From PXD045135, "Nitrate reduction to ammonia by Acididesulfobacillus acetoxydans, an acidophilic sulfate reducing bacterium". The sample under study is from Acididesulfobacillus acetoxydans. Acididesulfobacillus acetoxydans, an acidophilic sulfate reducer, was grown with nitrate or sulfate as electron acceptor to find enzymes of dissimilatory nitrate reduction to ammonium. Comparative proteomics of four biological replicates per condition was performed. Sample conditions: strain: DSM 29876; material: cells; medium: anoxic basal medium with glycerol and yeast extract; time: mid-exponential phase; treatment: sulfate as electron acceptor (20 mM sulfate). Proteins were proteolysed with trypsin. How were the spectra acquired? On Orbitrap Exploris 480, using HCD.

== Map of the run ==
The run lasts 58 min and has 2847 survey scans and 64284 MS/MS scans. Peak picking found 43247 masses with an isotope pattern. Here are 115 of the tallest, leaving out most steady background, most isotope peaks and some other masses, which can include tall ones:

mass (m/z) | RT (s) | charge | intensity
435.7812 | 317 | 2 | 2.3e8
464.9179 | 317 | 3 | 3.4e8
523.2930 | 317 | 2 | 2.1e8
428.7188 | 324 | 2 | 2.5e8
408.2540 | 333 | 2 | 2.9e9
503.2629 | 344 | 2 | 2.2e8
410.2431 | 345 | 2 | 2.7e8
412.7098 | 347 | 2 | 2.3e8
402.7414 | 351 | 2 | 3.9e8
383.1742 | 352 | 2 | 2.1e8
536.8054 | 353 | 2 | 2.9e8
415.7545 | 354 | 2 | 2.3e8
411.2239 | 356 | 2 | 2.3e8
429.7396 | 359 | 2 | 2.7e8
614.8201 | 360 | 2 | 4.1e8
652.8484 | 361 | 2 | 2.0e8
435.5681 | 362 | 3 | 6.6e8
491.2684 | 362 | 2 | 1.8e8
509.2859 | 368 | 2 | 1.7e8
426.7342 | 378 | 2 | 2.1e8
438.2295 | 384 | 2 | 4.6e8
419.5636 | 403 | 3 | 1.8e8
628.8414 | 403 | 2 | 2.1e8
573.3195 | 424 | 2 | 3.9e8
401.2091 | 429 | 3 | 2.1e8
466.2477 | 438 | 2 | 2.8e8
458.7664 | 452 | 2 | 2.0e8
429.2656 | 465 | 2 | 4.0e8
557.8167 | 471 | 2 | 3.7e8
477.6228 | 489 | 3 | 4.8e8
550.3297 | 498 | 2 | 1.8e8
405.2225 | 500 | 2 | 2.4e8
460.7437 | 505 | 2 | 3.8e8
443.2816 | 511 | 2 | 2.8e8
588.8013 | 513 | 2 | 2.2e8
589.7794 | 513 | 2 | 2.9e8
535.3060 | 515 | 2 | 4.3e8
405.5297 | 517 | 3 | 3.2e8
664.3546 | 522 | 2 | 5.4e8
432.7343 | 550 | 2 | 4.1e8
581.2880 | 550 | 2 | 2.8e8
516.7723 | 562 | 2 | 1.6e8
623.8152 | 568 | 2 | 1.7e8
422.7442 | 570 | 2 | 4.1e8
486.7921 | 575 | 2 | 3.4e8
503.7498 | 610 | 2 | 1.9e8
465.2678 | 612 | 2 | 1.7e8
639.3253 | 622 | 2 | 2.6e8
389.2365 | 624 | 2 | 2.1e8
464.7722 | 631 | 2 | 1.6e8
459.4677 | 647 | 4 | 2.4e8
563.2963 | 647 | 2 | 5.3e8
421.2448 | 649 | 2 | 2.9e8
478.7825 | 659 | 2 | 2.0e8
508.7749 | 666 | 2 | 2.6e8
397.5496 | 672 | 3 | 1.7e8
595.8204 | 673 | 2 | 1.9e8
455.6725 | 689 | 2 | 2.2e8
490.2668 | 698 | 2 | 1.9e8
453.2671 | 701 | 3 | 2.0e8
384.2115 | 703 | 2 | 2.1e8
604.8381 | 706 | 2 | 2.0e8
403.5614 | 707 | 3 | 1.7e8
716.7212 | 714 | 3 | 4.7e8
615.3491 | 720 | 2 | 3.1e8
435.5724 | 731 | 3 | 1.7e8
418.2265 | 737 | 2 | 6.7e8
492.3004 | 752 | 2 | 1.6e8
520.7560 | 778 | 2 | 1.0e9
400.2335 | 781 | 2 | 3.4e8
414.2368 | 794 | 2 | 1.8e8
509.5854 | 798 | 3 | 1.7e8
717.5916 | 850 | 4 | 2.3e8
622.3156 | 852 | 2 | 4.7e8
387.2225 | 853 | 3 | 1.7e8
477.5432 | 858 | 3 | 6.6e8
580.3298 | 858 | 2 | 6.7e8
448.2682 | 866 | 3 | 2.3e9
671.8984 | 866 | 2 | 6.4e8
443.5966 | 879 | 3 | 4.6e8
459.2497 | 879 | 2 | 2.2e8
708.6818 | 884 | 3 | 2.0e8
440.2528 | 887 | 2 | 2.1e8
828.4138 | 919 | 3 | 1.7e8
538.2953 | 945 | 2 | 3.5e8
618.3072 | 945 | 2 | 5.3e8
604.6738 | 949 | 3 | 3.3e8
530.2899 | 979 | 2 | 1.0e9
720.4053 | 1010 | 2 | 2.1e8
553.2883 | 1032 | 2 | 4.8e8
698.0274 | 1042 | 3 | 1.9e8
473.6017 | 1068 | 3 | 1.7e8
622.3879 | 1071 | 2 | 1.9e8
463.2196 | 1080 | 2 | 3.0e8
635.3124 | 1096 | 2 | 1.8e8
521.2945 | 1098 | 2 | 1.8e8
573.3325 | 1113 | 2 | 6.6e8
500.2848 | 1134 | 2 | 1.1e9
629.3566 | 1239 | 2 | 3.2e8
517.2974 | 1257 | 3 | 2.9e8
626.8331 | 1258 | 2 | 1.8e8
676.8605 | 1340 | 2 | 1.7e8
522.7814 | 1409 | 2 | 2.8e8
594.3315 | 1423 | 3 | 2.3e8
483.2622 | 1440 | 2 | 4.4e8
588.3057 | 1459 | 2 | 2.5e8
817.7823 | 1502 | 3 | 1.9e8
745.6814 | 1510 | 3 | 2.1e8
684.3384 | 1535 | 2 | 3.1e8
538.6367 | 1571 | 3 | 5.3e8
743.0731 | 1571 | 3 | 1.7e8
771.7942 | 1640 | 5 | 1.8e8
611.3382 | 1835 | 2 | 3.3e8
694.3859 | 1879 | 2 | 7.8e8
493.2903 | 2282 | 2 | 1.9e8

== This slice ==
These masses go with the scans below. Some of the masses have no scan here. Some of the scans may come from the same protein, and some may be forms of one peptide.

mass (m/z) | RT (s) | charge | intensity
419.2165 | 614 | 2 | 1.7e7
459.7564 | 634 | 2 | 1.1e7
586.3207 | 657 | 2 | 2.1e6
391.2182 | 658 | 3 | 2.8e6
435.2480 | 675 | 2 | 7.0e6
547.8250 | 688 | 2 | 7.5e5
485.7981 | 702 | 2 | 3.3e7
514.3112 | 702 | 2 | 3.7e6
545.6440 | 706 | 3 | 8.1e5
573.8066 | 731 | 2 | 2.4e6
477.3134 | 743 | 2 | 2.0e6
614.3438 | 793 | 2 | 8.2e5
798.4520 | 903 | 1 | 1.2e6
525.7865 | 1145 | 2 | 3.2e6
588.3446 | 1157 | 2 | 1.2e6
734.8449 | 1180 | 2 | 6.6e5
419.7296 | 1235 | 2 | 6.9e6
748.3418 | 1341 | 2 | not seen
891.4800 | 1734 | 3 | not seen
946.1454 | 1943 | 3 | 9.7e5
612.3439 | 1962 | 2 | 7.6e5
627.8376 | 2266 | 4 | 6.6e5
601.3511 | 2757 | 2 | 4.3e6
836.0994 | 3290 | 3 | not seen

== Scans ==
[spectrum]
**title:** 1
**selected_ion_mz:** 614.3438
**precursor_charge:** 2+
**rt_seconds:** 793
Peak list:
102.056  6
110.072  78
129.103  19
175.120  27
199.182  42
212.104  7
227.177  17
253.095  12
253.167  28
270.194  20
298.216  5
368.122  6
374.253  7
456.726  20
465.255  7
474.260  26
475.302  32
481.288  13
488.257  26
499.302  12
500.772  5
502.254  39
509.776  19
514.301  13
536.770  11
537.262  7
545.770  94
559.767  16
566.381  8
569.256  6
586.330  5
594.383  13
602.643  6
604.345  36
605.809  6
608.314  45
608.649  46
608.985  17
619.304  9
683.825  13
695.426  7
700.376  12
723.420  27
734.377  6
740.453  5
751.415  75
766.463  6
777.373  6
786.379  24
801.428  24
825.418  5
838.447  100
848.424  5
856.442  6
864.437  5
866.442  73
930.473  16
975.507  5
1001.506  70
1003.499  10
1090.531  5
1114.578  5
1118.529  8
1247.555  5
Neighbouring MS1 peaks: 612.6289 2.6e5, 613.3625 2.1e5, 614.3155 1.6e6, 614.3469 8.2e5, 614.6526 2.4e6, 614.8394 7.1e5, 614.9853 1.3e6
Candidates, best first:
1. IIAETSNPNLR - 99%
Source protein: Coat F domain (DEACI_2870, A0A8S0XYI2)
What each peak is: 102.056 Imm-E, 175.120 y1, 199.182 a2, 227.177 b2, 298.216 b3, 456.726 y8-H2O^2, 499.302 y4, 700.376 y6, 801.428 y7, 930.473 y8, 1001.506 y9, 1114.578 y10
Likely interfering peptide: LRPNIEDHDFETKAR (3+, m/z 614.31): 270.194 b2, 374.253 y3, 475.302 y4, 481.288 b4, 604.345 y5, 723.420 b6, 751.415 y6, 838.447 b7, 866.442 y7, 975.507 b8, 1003.499 y8, 1090.531 b9, 1118.529 y9

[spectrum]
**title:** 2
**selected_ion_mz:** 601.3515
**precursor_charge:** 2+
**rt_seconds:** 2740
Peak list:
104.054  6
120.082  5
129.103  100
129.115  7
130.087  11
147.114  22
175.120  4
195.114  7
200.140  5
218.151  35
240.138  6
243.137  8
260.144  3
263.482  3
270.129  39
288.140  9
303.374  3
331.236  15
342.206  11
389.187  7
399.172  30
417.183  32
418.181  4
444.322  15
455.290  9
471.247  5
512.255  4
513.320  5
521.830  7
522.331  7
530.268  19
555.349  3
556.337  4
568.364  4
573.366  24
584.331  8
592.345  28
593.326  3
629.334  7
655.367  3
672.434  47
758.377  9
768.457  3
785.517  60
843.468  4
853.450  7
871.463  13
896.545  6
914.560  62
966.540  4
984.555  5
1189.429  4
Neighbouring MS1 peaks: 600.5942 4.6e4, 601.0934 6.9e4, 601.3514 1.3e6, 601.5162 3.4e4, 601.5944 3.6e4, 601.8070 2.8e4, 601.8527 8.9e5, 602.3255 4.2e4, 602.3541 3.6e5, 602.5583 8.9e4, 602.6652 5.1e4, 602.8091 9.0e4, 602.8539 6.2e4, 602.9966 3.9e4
Candidates, best first:
1. EMVK[+42.0106]VLELAK - 30%
2. EMVK[+42.0106]VLEALK - 20%
3. [+42.0106]-EMVKVLEALK - 5%
4. other - 45%
What each peak is, assuming the first: 104.054 Imm-M, 129.103 y1-H2O, 130.087 y1-NH3, 147.114 y1, 200.140 y2-H2O, 218.151 y2, 331.236 y3, 342.206 int VLE, 455.290 int VLEL, 512.255 b4-H2O, 530.268 b4, 555.349 y5-H2O, 556.337 y5-NH3, 573.366 y5, 592.345 precursor-H2O^2, 629.334 b5, 672.434 y6, 843.468 a7, 853.450 b7-H2O, 871.463 b7, 966.540 b8-H2O, 984.555 b8

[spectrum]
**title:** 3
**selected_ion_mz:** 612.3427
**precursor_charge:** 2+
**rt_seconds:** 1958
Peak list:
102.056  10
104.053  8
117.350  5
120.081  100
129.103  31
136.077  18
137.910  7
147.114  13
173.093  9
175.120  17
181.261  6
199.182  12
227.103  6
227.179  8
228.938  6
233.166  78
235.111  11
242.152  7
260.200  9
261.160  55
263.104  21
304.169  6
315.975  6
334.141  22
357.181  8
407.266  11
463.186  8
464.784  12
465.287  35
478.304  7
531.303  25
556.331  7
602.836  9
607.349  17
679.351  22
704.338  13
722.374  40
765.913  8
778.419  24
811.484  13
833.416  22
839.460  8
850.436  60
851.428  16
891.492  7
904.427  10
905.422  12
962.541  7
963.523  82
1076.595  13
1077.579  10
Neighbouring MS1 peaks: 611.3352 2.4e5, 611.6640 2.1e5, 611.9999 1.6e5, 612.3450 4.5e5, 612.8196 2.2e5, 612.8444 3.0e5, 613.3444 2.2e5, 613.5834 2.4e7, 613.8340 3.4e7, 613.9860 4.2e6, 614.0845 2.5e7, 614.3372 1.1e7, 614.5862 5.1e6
Candidates, best first:
1. FLIQDEAFLK - 99%
Source protein: Thioesterase superfamily (DEACI_1716, A0A8S0VWN6)
What each peak is: 102.056 Imm-E, 120.081 Imm-F, 129.103 y1-H2O, 147.114 y1, 199.182 int LI-CO, 227.179 int LI, 233.166 a2, 242.152 int IQ, 260.200 y2, 261.160 b2, 357.181 int IQD, 407.266 y3, 463.186 int DEAF, 478.304 y4, 607.349 y5, 722.374 y6, 833.416 y7-NH3, 850.436 y7, 963.523 y8, 1076.595 y9, 1077.579 b9

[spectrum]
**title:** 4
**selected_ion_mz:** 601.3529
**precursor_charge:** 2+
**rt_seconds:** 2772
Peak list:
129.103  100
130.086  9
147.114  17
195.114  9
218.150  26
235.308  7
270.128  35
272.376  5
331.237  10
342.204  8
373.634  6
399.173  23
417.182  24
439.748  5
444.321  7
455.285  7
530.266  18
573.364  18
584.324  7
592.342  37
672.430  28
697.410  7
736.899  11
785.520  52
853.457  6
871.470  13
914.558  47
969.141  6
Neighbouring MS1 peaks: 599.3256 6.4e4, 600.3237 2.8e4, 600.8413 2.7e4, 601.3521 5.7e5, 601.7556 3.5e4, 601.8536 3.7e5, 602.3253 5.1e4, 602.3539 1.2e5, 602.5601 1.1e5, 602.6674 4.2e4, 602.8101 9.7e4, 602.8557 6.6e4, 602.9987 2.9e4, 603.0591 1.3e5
Candidates, best first:
1. [+42.0106]-EMVKVLEALK - 50%
2. EMVK[+42.0106]VLEALK - 25%
3. other - 25%
Positional isomers that this scan does not fully resolve.
Source protein: Large ribosomal subunit protein uL4 (rplD, A0A8S0WEH9), if the peptide is right
What each peak is, assuming the first: 129.103 y1-H2O, 130.086 y1-NH3, 147.114 y1, 331.237 y3, 342.204 int VLE, 530.266 b4, 573.364 y5, 592.342 precursor-H2O^2, 672.430 y6, 853.457 b7-H2O, 871.470 b7

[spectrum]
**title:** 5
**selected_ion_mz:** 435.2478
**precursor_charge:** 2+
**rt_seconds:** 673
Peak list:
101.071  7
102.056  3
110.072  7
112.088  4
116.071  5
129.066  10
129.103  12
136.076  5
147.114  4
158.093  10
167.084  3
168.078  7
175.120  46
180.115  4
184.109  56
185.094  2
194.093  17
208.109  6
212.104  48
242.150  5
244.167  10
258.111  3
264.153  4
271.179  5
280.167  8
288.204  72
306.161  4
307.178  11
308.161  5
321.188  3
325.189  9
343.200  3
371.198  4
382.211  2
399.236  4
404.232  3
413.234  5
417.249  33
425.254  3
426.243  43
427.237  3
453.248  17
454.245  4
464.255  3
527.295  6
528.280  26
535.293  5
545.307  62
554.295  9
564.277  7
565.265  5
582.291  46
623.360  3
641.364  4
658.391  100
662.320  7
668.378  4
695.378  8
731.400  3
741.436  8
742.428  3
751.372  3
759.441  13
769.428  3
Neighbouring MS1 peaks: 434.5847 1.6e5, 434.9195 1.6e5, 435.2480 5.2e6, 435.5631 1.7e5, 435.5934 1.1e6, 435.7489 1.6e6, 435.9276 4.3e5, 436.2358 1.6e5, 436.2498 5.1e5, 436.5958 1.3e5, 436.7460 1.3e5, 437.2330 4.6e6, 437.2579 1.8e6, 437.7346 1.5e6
Candidates, best first:
1. QT[-18.0106]LQEIR - 80%
2. other - 20%
Source protein: Coat F domain (DEACI_2870, A0A8S0XYI2), if the peptide is right
What each peak is: 101.071 a1, 102.056 Imm-E, 112.088 Imm-R-NH3, 158.093 y1-NH3, 175.120 y1, 184.109 a2, 194.093 b2-H2O, 212.104 b2, 242.150 int LQ, 258.111 int QE, 264.153 y4-H2O^2, 271.179 y2-NH3, 288.204 y2, 307.178 b3-H2O, 308.161 b3-NH3, 321.188 y5-NH3^2, 325.189 b3, 399.236 y3-H2O, 417.249 y3, 425.254 a4, 426.243 precursor-H2O^2, 453.248 b4, 527.295 y4-H2O, 528.280 y4-NH3, 545.307 y4, 554.295 a5, 564.277 b5-H2O, 565.265 b5-NH3, 582.291 b5, 641.364 y5-NH3, 658.391 y5, 695.378 b6, 741.436 y6

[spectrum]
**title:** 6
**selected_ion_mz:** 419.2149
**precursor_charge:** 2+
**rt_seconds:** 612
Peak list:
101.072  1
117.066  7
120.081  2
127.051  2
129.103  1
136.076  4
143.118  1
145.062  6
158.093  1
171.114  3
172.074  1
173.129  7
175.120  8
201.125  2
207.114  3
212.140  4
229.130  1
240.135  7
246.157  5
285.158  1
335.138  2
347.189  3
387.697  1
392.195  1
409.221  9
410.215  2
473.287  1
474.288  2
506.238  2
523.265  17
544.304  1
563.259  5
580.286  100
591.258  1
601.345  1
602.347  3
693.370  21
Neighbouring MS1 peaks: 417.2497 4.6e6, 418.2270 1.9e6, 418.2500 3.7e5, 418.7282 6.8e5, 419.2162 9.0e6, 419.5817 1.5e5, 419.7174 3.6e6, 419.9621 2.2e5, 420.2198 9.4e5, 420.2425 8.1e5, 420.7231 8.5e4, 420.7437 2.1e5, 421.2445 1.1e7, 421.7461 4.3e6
Candidates, best first:
1. GSLGNYAR - 99%
Source protein: Coat F domain (DEACI_2870, A0A8S0XYI2)
What each peak is: 117.066 a2, 127.051 b2-H2O, 136.076 Imm-Y, 143.118 int LG-CO, 145.062 b2, 158.093 y1-NH3, 171.114 int LG, 172.074 int GN, 173.129 int SL-CO, 175.120 y1, 201.125 int SL, 229.130 y2-NH3, 240.135 b3-H2O, 246.157 y2, 285.158 int LGN, 335.138 int GNY, 347.189 y6^2, 392.195 y3-NH3, 409.221 y3, 410.215 precursor-H2O^2, 506.238 y4-NH3, 523.265 y4, 563.259 y5-NH3, 580.286 y5, 693.370 y6

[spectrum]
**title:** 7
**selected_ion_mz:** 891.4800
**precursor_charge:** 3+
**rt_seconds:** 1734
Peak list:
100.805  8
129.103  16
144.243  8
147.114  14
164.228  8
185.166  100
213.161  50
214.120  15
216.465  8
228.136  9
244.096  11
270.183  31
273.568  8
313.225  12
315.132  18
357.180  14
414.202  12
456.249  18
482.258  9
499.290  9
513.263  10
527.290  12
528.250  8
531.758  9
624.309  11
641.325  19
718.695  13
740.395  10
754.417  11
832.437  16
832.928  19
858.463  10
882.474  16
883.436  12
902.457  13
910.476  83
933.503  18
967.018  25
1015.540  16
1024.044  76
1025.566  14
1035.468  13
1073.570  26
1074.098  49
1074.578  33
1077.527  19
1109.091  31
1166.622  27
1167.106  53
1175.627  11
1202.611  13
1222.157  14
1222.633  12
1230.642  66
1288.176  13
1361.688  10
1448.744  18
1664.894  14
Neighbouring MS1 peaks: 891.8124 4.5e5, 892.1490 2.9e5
Candidates, best first:
1. VLGADAVNIGVSQSSVNKGESLLDTAK - 99%
Source protein: Aspartate carbamoyltransferase (pyrB, A0A8S0W9S8)
What each peak is: 129.103 y1-H2O, 147.114 y1, 185.166 a2, 213.161 b2, 214.120 int VN, 228.136 int NI, 244.096 int GAD, 270.183 b3, 315.132 int GADA, 357.180 int LGAD, 456.249 b5, 499.290 a6, 527.290 b6, 740.395 b8, 832.437 y16^2, 858.463 y8-H2O, 910.476 y18^2, 933.503 y9, 967.018 y19^2, 1015.540 y20-NH3^2, 1024.044 y20^2, 1073.570 y21^2, 1109.091 y22^2, 1166.622 y23^2, 1175.627 y11, 1230.642 y25^2, 1448.744 y14

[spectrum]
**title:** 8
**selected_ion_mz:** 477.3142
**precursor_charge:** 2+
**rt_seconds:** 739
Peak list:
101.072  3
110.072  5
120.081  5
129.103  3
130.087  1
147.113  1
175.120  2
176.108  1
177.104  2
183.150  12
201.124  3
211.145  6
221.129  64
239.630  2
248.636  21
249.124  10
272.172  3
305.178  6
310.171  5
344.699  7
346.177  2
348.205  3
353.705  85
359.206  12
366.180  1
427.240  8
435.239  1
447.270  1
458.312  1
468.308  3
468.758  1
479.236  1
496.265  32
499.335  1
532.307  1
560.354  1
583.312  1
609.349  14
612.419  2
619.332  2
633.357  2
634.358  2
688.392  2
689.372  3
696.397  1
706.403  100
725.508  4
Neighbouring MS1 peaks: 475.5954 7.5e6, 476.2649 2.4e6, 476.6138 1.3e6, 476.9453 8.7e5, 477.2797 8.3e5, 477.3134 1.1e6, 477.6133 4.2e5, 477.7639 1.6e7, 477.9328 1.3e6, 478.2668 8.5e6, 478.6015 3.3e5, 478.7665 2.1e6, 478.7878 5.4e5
Candidates, best first:
1. EVLLRPVK - 90%
Source protein: Aspartate carbamoyltransferase (pyrB, A0A8S0W9S8)
What each peak is: 129.103 y1-H2O, 130.087 y1-NH3, 147.113 y1, 201.124 a2, 468.308 precursor-H2O^2, 499.335 y4, 612.419 y5, 725.508 y6
Likely interfering peptide: TFPLHSPR (2+, m/z 477.76): 175.120 y1, 249.124 b2, 272.172 y2, 346.177 b3, 359.206 y3, 496.265 y4, 609.349 y5, 706.403 y6

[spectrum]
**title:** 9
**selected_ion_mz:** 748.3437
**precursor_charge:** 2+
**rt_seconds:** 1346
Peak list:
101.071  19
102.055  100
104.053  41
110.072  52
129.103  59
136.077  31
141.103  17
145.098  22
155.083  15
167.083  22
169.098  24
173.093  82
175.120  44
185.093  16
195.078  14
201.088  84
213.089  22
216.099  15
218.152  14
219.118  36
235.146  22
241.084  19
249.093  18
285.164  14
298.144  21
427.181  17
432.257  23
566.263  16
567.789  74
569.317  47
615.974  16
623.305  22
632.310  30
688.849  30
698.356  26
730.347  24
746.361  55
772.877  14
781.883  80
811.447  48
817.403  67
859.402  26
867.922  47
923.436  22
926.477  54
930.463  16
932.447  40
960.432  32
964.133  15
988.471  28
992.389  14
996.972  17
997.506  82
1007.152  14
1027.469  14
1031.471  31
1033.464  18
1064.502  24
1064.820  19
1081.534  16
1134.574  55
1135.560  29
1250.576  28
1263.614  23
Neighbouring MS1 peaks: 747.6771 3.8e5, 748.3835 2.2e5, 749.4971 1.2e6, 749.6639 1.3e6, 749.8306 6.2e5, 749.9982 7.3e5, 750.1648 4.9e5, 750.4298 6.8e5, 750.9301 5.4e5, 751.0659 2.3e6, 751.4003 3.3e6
Candidates, best first: no reliable match

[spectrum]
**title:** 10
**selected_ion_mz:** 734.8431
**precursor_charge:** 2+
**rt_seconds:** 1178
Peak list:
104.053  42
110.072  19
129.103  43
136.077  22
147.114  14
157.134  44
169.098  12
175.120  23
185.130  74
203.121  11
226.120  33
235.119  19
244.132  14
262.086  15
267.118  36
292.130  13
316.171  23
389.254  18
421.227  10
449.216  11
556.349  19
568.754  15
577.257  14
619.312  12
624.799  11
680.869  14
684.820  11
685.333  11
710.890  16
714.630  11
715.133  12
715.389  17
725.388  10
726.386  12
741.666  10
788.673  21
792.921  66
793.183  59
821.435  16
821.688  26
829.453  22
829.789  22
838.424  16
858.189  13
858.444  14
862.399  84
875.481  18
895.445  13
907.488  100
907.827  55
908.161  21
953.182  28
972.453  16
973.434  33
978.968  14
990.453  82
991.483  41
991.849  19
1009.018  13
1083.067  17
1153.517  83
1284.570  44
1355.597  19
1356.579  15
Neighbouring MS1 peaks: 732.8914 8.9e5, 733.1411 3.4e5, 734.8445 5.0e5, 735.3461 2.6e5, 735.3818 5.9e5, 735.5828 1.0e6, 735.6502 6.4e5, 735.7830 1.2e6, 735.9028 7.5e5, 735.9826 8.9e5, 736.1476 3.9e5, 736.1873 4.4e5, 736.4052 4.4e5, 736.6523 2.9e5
Candidates, best first:
1. IAMYQENDDLTR - 99%
Source protein: Methionine synthase (DEACI_1435, A0A8S0WF89)
What each peak is: 104.053 Imm-M, 136.077 Imm-Y, 157.134 a2, 175.120 y1, 185.130 b2, 316.171 b3, 389.254 y3, 568.754 y9-NH3^2, 577.257 y9^2, 619.312 y5, 862.399 y7, 972.453 y8-H2O, 973.434 y8-NH3, 990.453 y8, 1153.517 y9, 1284.570 y10, 1355.597 y11

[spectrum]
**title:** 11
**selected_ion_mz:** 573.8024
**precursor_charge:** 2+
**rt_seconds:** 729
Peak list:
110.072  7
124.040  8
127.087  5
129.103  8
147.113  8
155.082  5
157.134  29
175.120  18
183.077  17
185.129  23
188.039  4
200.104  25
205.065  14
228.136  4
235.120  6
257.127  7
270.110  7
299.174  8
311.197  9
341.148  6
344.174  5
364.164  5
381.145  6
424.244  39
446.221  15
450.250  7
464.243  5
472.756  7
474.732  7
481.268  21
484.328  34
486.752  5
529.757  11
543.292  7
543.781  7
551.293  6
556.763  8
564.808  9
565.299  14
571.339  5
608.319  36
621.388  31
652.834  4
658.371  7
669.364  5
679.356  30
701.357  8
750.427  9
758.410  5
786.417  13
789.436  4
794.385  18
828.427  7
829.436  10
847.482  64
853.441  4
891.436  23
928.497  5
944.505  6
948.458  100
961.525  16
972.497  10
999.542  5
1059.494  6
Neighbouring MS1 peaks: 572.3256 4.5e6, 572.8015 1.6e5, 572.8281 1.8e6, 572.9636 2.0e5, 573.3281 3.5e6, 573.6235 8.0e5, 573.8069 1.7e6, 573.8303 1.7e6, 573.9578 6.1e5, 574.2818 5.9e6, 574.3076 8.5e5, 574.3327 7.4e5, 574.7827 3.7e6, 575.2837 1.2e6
Candidates, best first:
1. SGSTRSPIWR - 90%
Source protein: Large ribosomal subunit protein uL4 (rplD, A0A8S0WEH9)
What each peak is: 175.120 y1, 344.174 y2-NH3, 486.752 b9^2, 564.808 precursor-H2O^2, 565.299 precursor-NH3^2, 571.339 y4, 658.371 y5, 786.417 b8, 944.505 a9, 972.497 b9
Likely interfering peptide: AQGPDAGTFGAR (2+, m/z 574.28): 200.104 b2, 257.127 b3, 450.250 y4, 608.319 y6, 679.356 y7, 794.385 y8, 891.436 y9, 948.458 y10

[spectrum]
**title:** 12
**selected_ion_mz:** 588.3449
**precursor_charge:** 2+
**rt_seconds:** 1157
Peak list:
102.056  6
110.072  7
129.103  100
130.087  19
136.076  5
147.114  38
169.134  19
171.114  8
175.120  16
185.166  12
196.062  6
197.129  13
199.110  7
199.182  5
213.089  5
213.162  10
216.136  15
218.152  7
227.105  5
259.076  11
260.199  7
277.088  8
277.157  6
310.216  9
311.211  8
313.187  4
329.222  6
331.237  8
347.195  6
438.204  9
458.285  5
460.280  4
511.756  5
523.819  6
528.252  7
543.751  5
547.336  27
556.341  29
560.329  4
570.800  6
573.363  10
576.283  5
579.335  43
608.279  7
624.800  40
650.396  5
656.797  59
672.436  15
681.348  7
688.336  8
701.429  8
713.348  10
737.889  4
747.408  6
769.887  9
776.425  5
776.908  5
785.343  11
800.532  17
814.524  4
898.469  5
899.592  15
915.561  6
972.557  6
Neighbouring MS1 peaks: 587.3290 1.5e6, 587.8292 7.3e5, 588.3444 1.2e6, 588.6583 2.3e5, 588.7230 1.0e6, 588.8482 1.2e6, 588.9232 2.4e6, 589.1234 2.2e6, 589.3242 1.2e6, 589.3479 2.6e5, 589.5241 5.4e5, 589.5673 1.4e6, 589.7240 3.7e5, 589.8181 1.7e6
Candidates, best first:
1. EM[+15.9949]VKVLEALK - 99%
Source protein: Large ribosomal subunit protein uL4 (rplD, A0A8S0WEH9)
What each peak is: 102.056 a1, 129.103 y1-H2O, 130.087 y1-NH3, 147.114 y1, 213.089 b2-CH4SO, 259.076 b2-H2O, 260.199 y2, 277.088 b2, 331.237 y3, 460.280 y4, 523.819 y9^2, 556.341 y5-NH3, 573.363 y5, 579.335 precursor-H2O^2, 672.436 y6, 800.532 y7, 898.469 b8-H2O, 899.592 y8

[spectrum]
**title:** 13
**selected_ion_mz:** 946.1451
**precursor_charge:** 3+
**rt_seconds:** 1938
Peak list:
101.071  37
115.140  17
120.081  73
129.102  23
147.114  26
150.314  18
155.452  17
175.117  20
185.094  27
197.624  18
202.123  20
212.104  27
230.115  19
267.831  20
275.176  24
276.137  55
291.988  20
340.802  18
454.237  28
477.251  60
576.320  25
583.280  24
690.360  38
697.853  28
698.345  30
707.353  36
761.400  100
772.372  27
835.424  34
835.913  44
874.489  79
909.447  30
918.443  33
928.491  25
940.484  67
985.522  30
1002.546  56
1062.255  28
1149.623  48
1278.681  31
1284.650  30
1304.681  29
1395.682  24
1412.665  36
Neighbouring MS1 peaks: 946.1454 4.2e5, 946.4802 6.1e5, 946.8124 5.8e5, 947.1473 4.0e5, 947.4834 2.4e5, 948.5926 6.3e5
Candidates, best first:
1. QTLQEIRNGDEQFQFQLANVAMQK - 90%
Source protein: Coat F domain (DEACI_2870, A0A8S0XYI2)
What each peak is: 101.071 a1, 120.081 Imm-F, 129.102 y1-H2O, 147.114 y1, 202.123 a2, 212.104 b2-H2O, 230.115 b2, 275.176 y2, 276.137 int QF, 454.237 b4-NH3, 477.251 y4, 576.320 y5, 583.280 b5-NH3, 690.360 y6, 697.853 b12-H2O^2, 698.345 b12-NH3^2, 761.400 y7, 874.489 y8, 909.447 b15-NH3^2, 918.443 y16-H2O^2, 940.484 precursor-NH3^3, 985.522 y9-NH3, 1002.546 y9, 1149.623 y10, 1395.682 b12-NH3, 1412.665 b12

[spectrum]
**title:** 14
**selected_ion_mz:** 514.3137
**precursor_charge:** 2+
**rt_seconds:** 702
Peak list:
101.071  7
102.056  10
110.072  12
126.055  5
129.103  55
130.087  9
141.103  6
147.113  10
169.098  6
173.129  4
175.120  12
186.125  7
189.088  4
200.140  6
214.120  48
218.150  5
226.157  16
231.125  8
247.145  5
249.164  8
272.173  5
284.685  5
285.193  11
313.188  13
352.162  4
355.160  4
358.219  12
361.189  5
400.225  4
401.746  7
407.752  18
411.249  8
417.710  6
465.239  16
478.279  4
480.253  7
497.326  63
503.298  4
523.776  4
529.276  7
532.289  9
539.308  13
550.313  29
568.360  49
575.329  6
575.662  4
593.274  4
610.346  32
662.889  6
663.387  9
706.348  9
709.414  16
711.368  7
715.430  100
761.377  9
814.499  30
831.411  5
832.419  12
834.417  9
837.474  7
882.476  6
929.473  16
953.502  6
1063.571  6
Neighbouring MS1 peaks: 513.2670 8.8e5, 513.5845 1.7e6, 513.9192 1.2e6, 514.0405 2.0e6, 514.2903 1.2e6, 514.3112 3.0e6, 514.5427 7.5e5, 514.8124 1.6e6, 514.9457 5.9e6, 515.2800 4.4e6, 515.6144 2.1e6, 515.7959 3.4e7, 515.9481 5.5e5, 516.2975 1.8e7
Candidates, best first:
1. GGVVFAPKPR - 90%
Source protein: Large ribosomal subunit protein uL4 (rplD, A0A8S0WEH9)
What each peak is: 141.103 int AP-CO, 169.098 int AP, 175.120 y1, 186.125 a3, 214.120 b3, 226.157 int PK, 247.145 int VF, 272.173 y2, 284.685 y5^2, 285.193 a4, 313.188 b4, 358.219 y6^2, 407.752 y7^2, 497.326 y4, 568.360 y5, 715.430 y6, 814.499 y7

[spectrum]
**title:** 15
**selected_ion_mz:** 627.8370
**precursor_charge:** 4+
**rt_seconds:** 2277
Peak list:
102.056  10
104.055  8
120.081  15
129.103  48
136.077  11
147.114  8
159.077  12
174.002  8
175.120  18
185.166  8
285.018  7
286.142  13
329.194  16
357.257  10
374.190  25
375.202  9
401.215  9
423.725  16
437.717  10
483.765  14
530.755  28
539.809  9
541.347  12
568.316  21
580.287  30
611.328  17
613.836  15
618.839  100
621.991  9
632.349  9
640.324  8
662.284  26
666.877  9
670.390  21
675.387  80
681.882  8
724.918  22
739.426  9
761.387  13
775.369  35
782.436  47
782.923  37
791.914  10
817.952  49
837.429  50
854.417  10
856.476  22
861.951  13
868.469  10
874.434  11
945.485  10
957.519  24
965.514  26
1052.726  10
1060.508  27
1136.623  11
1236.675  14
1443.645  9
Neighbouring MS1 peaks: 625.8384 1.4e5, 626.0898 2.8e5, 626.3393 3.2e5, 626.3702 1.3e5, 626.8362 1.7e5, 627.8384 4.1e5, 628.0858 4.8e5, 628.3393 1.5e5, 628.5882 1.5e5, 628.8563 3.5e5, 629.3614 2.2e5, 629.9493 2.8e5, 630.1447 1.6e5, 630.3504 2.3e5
Candidates, best first:
1. M[+15.9949]QEKEIVADVLTGLKGSLGNYAR - 99%
Source protein: Coat F domain (DEACI_2870, A0A8S0XYI2)
What each peak is: 102.056 Imm-E, 104.055 Imm-M, 136.077 Imm-Y, 159.077 int TG, 175.120 y1, 286.142 int VAD, 437.717 b7^2, 530.755 b9^2, 539.809 y10^2, 568.316 y11^2, 580.287 y5, 618.839 y12^2, 662.284 b5, 666.877 y13-NH3^2, 675.387 y13^2, 724.918 y14^2, 775.369 b6, 782.436 y15^2, 817.952 y16^2, 837.429 y8, 874.434 b7, 945.485 b8, 965.514 y9, 1060.508 b9, 1236.675 y12

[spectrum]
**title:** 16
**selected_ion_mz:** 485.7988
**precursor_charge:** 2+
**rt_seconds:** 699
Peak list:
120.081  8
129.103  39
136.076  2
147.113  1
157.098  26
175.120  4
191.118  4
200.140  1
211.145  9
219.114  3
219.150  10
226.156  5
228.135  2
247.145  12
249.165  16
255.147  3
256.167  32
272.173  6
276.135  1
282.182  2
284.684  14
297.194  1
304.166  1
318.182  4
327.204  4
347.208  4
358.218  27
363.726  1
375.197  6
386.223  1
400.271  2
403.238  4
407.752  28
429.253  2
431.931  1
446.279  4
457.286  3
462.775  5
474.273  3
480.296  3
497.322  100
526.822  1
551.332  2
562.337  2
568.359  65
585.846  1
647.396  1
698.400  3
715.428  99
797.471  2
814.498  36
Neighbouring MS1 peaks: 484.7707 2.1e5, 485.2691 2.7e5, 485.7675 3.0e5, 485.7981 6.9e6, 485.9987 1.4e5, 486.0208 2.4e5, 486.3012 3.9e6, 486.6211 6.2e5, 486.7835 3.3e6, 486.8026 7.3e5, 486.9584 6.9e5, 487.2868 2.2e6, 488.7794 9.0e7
Compared with scan 14, the neutral mass is about 57.03 Da lighter. The two peak together, so the shorter may have broken off the longer in the ion source. Shared peaks include that scan's y2, y4, y5, y5^2, y6, y6^2, y7 and y7^2.
Candidates, best first:
1. GVVFAPKPR - 99%
Source protein: Large ribosomal subunit protein uL4 (rplD, A0A8S0WEH9)
What each peak is: 120.081 Imm-F, 129.103 a2, 157.098 b2, 175.120 y1, 191.118 int FA-CO, 219.114 int FA, 219.150 int VF-CO, 226.156 int PK, 247.145 int VF, 249.165 y4^2, 255.147 y2-NH3, 256.167 b3, 272.173 y2, 284.684 y5^2, 297.194 int APK, 318.182 int VFA, 358.218 y6^2, 400.271 y3, 403.238 b4, 407.752 y7^2, 446.279 a5, 457.286 y8^2, 474.273 b5, 480.296 y4-NH3, 497.322 y4, 551.332 y5-NH3, 568.359 y5, 698.400 y6-NH3, 715.428 y6, 797.471 y7-NH3, 814.498 y7

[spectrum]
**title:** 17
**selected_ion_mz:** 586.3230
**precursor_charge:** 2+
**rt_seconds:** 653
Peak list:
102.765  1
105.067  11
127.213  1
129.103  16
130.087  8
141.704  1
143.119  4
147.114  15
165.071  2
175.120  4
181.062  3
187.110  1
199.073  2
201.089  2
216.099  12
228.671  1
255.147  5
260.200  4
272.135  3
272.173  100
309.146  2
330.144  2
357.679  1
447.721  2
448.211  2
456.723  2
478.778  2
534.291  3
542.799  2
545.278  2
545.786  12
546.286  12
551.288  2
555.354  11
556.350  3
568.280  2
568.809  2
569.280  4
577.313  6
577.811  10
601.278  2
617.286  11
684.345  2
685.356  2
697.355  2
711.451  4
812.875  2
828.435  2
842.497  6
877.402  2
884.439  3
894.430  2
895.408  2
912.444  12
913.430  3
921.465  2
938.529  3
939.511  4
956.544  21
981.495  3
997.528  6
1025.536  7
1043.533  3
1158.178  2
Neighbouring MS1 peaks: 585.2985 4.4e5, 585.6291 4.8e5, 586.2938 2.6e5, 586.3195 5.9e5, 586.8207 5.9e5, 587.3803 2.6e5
Candidates, best first:
1. SQNMRPPTLK - 99%
Source protein: Stage V sporulation protein AC (DEACI_2549, A0A8S0VXN3)
What each peak is: 129.103 y1-H2O, 130.087 y1-NH3, 147.114 y1, 199.073 b2-NH3, 216.099 b2, 260.200 y2, 309.146 b5^2, 330.144 b3, 357.679 b6^2, 447.721 b8-H2O^2, 448.211 b8-NH3^2, 456.723 b8^2, 478.778 y8^2, 534.291 y9-NH3^2, 542.799 y9^2, 555.354 y5, 577.313 precursor-H2O^2, 577.811 precursor-NH3^2, 617.286 b5, 711.451 y6, 842.497 y7, 894.430 b8-H2O, 895.408 b8-NH3, 912.444 b8, 938.529 y8-H2O, 939.511 y8-NH3, 956.544 y8, 997.528 a9, 1025.536 b9

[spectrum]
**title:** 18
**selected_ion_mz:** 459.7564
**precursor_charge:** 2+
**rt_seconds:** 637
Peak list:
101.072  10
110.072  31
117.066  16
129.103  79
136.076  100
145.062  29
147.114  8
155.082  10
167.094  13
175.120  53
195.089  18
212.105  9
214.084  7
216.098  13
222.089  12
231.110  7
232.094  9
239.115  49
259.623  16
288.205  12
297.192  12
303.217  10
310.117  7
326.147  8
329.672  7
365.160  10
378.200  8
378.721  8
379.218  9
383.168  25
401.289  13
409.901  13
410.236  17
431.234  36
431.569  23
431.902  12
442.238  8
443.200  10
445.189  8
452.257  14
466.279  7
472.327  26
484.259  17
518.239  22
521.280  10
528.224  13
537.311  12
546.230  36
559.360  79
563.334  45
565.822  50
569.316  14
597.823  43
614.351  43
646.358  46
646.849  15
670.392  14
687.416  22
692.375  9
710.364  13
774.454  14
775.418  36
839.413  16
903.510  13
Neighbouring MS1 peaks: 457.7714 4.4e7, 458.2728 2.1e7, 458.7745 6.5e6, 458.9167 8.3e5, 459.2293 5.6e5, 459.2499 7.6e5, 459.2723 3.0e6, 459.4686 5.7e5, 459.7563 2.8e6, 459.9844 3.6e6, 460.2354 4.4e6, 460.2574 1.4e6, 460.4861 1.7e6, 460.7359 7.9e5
Candidates, best first:
1. SGSQSALLR - 99%
Source protein: Large ribosomal subunit protein uL4 (rplD, A0A8S0WEH9)
What each peak is: 101.072 Imm-Q, 117.066 a2, 145.062 b2, 175.120 y1, 214.084 b3-H2O, 232.094 b3, 288.205 y2, 378.721 y7-H2O^2, 379.218 y7-NH3^2, 401.289 y3, 472.327 y4, 559.360 y5, 670.392 y6-NH3, 687.416 y6, 774.454 y7
Likely interfering peptide: THSGYPGGLKEM[+15.9949]PYKR (4+, m/z 459.98): 239.115 b2, 303.217 y2, 326.147 b3, 383.168 b4, 466.279 y3, 546.230 b5, 563.334 y4, 839.413 y6

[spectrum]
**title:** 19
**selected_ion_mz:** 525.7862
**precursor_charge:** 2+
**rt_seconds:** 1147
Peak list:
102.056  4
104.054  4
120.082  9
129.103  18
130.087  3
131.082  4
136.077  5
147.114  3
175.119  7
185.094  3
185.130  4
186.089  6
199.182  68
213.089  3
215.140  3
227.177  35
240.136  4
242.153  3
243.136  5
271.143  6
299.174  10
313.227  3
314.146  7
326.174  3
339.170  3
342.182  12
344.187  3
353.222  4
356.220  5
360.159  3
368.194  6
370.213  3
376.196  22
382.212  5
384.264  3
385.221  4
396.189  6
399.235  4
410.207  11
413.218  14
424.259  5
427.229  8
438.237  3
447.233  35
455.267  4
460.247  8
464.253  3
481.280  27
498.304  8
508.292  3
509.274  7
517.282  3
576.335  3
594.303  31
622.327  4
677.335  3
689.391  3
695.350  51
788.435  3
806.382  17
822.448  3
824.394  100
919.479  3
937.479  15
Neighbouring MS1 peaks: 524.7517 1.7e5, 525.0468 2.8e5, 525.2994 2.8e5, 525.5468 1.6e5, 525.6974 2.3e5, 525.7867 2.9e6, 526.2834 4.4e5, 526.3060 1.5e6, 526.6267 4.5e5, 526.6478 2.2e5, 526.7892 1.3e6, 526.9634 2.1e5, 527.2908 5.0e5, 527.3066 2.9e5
Candidates, best first:
1. LLETFAGSGR - 99%
Source protein: Ferric uptake regulator family (DEACI_0286, A0A8S0X303)
What each peak is: 102.056 Imm-E, 120.082 Imm-F, 175.119 y1, 199.182 a2, 215.140 int LE-CO, 227.177 b2, 243.136 int LE, 339.170 y7-H2O^2, 356.220 b3, 376.196 y4, 447.233 y5, 594.303 y6, 677.335 y7-H2O, 695.350 y7, 806.382 y8-H2O, 824.394 y8, 937.479 y9

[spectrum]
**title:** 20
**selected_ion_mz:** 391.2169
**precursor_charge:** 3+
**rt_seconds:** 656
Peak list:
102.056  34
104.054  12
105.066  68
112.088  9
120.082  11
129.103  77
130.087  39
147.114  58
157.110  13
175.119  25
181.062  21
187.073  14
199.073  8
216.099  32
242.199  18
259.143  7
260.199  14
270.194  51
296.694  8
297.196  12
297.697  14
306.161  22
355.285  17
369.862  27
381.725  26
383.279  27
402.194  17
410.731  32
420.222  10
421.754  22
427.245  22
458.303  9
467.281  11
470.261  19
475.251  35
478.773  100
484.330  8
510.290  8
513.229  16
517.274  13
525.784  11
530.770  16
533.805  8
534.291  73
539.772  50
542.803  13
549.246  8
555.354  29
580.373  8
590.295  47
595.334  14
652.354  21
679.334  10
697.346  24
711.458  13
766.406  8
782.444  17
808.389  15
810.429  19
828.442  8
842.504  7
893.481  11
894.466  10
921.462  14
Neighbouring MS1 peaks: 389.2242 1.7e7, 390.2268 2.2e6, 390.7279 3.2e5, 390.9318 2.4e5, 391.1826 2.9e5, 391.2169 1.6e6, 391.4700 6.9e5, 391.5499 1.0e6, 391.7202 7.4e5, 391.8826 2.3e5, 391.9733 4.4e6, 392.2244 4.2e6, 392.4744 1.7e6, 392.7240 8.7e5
Same neutral mass as scan 17, at another charge and at about the same time. Recurring here: scan 17's b2, y1, y2, y5, y6, y7, y8^2 and y9^2.
Candidates, best first:
1. SQNMRPPTLK - 99%
Source protein: Stage V sporulation protein AC (DEACI_2549, A0A8S0VXN3)
What each peak is: 104.054 Imm-M, 112.088 Imm-R-NH3, 129.103 y1-H2O, 130.087 y1-NH3, 147.114 y1, 199.073 b2-NH3, 216.099 b2, 260.199 y2, 402.194 int NMR, 421.754 y7^2, 458.303 y4, 470.261 y8-NH3^2, 478.773 y8^2, 533.805 y9-H2O^2, 534.291 y9-NH3^2, 542.803 y9^2, 555.354 y5, 711.458 y6, 842.504 y7

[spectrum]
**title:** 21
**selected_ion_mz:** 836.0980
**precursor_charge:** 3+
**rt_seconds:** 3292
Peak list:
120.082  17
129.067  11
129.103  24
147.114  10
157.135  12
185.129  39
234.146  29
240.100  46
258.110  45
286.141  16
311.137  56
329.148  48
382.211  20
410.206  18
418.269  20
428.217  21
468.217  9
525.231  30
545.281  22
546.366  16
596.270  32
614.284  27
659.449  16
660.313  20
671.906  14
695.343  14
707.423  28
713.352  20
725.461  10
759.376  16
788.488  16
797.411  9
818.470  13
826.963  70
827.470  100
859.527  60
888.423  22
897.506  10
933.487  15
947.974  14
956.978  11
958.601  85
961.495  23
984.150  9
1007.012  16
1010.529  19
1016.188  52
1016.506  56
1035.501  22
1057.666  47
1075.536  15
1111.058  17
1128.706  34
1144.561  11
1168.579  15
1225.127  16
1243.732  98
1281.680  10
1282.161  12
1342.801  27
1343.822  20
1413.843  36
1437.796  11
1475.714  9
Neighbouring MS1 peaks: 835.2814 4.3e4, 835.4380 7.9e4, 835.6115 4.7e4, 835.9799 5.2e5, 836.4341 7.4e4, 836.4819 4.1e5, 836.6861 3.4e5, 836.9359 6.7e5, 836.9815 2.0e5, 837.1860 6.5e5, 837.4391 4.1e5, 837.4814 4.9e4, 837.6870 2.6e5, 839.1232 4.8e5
Candidates, best first: unassigned

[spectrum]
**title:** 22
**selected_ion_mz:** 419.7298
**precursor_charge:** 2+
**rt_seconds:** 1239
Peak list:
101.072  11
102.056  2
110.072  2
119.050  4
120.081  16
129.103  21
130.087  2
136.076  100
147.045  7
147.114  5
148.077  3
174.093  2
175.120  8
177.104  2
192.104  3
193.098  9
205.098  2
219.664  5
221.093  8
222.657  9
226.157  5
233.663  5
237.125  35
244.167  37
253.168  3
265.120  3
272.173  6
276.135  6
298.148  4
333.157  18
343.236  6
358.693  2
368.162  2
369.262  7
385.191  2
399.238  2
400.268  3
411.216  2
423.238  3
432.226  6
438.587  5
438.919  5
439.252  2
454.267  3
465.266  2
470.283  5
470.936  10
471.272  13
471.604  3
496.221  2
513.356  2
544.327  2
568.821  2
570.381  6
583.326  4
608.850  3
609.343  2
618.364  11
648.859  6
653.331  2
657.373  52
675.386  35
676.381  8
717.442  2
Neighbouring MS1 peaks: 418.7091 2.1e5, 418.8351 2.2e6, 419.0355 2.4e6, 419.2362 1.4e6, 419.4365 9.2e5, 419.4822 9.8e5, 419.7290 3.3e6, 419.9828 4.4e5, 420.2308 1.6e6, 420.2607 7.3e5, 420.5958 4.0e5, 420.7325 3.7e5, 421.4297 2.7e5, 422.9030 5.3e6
Candidates, best first:
1. YGFQVPK - 99%
Source protein: Large ribosomal subunit protein uL4 (rplD, A0A8S0WEH9)
What each peak is: 101.072 Imm-Q, 120.081 Imm-F, 129.103 y1-H2O, 130.087 y1-NH3, 136.076 Imm-Y, 147.114 y1, 177.104 int GF-CO, 193.098 a2, 205.098 int GF, 221.093 b2, 226.157 y2-H2O, 244.167 y2, 276.135 int FQ, 333.157 int GFQ, 343.236 y3, 368.162 b3, 411.216 precursor-NH3^2, 432.226 int GFQV, 454.267 y4-NH3, 496.221 b4, 618.364 y5, 675.386 y6

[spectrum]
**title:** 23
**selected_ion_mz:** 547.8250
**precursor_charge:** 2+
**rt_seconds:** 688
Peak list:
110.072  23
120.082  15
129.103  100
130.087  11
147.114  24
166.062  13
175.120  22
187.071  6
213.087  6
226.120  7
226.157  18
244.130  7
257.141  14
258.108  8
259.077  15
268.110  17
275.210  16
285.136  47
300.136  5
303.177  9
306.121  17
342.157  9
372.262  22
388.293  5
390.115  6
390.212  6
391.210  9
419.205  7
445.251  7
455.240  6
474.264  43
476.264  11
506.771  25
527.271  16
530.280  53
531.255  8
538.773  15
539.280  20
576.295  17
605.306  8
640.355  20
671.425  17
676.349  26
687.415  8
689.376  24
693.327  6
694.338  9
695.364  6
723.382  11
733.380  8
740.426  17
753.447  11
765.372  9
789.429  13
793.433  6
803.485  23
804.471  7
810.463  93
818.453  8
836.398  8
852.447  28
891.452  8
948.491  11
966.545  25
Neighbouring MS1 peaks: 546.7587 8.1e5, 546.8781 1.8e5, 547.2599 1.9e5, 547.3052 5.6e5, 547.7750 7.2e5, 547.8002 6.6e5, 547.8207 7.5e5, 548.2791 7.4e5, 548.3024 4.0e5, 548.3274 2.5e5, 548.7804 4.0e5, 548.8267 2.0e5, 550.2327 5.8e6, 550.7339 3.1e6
Candidates, best first:
1. KYGFQVPKK - 90%
Source protein: Large ribosomal subunit protein uL4 (rplD, A0A8S0WEH9)
What each peak is: 120.082 Imm-F, 129.103 y1-H2O, 130.087 y1-NH3, 147.114 y1, 275.210 y2, 372.262 y3, 723.382 b6, 803.485 y7, 966.545 y8

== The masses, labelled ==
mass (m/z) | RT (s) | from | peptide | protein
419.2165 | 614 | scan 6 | GSLGNYAR | Coat F domain (A0A8S0XYI2)
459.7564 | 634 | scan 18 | SGSQSALLR | rplD
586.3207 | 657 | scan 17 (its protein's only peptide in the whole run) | SQNMRPPTLK | Stage V sporulation protein AC (A0A8S0VXN3) (rests on one peptide)
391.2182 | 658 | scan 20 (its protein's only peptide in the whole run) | SQNMRPPTLK | Stage V sporulation protein AC (A0A8S0VXN3) (rests on one peptide)
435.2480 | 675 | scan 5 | QT[-18.0106]LQEIR (uncertain) | Coat F domain (A0A8S0XYI2), if the peptide is right
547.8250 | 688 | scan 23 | KYGFQVPKK | rplD
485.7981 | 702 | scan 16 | GVVFAPKPR | rplD
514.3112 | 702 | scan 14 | GGVVFAPKPR | rplD
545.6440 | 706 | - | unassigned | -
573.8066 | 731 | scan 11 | SGSTRSPIWR | rplD
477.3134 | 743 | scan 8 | EVLLRPVK | pyrB
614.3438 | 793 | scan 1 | IIAETSNPNLR | Coat F domain (A0A8S0XYI2)
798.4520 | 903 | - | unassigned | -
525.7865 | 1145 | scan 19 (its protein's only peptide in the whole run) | LLETFAGSGR | Ferric uptake regulator family (A0A8S0X303) (rests on one peptide)
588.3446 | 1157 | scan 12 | EM[+15.9949]VKVLEALK | rplD
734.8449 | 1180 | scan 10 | IAMYQENDDLTR | Methionine synthase (A0A8S0WF89)
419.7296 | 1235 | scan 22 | YGFQVPK | rplD
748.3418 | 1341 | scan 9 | unassigned | -
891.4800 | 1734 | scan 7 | VLGADAVNIGVSQSSVNKGESLLDTAK | pyrB
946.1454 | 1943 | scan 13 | QTLQEIRNGDEQFQFQLANVAMQK | Coat F domain (A0A8S0XYI2)
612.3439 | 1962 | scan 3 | FLIQDEAFLK | Thioesterase superfamily (A0A8S0VWN6)
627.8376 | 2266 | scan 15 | M[+15.9949]QEKEIVADVLTGLKGSLGNYAR | Coat F domain (A0A8S0XYI2)
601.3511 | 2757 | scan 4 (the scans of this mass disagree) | [+42.0106]-EMVKVLEALK (only a guess) | rplD, if the peptide is right
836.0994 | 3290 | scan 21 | unassigned | -

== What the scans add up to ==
- Scans 1, 6, 13 and 15: 4 peptides of Coat F domain (DEACI_2870, A0A8S0XYI2). These scans cover residues 1-58 of its 82 residues. Scan 5 may belong here too.
- Scans 7 and 8: 2 peptides of Aspartate carbamoyltransferase (pyrB, A0A8S0W9S8). These scans cover residues 30-37 and 68-94 of its 310 residues.
- Scans 11, 12, 14, 16, 18, 22 and 23: 7 peptides of Large ribosomal subunit protein uL4 (rplD, A0A8S0WEH9). These scans cover residues 46-54, 75-84, 86-104 and 138-147 of its 207 residues. Scan 4 may belong here too.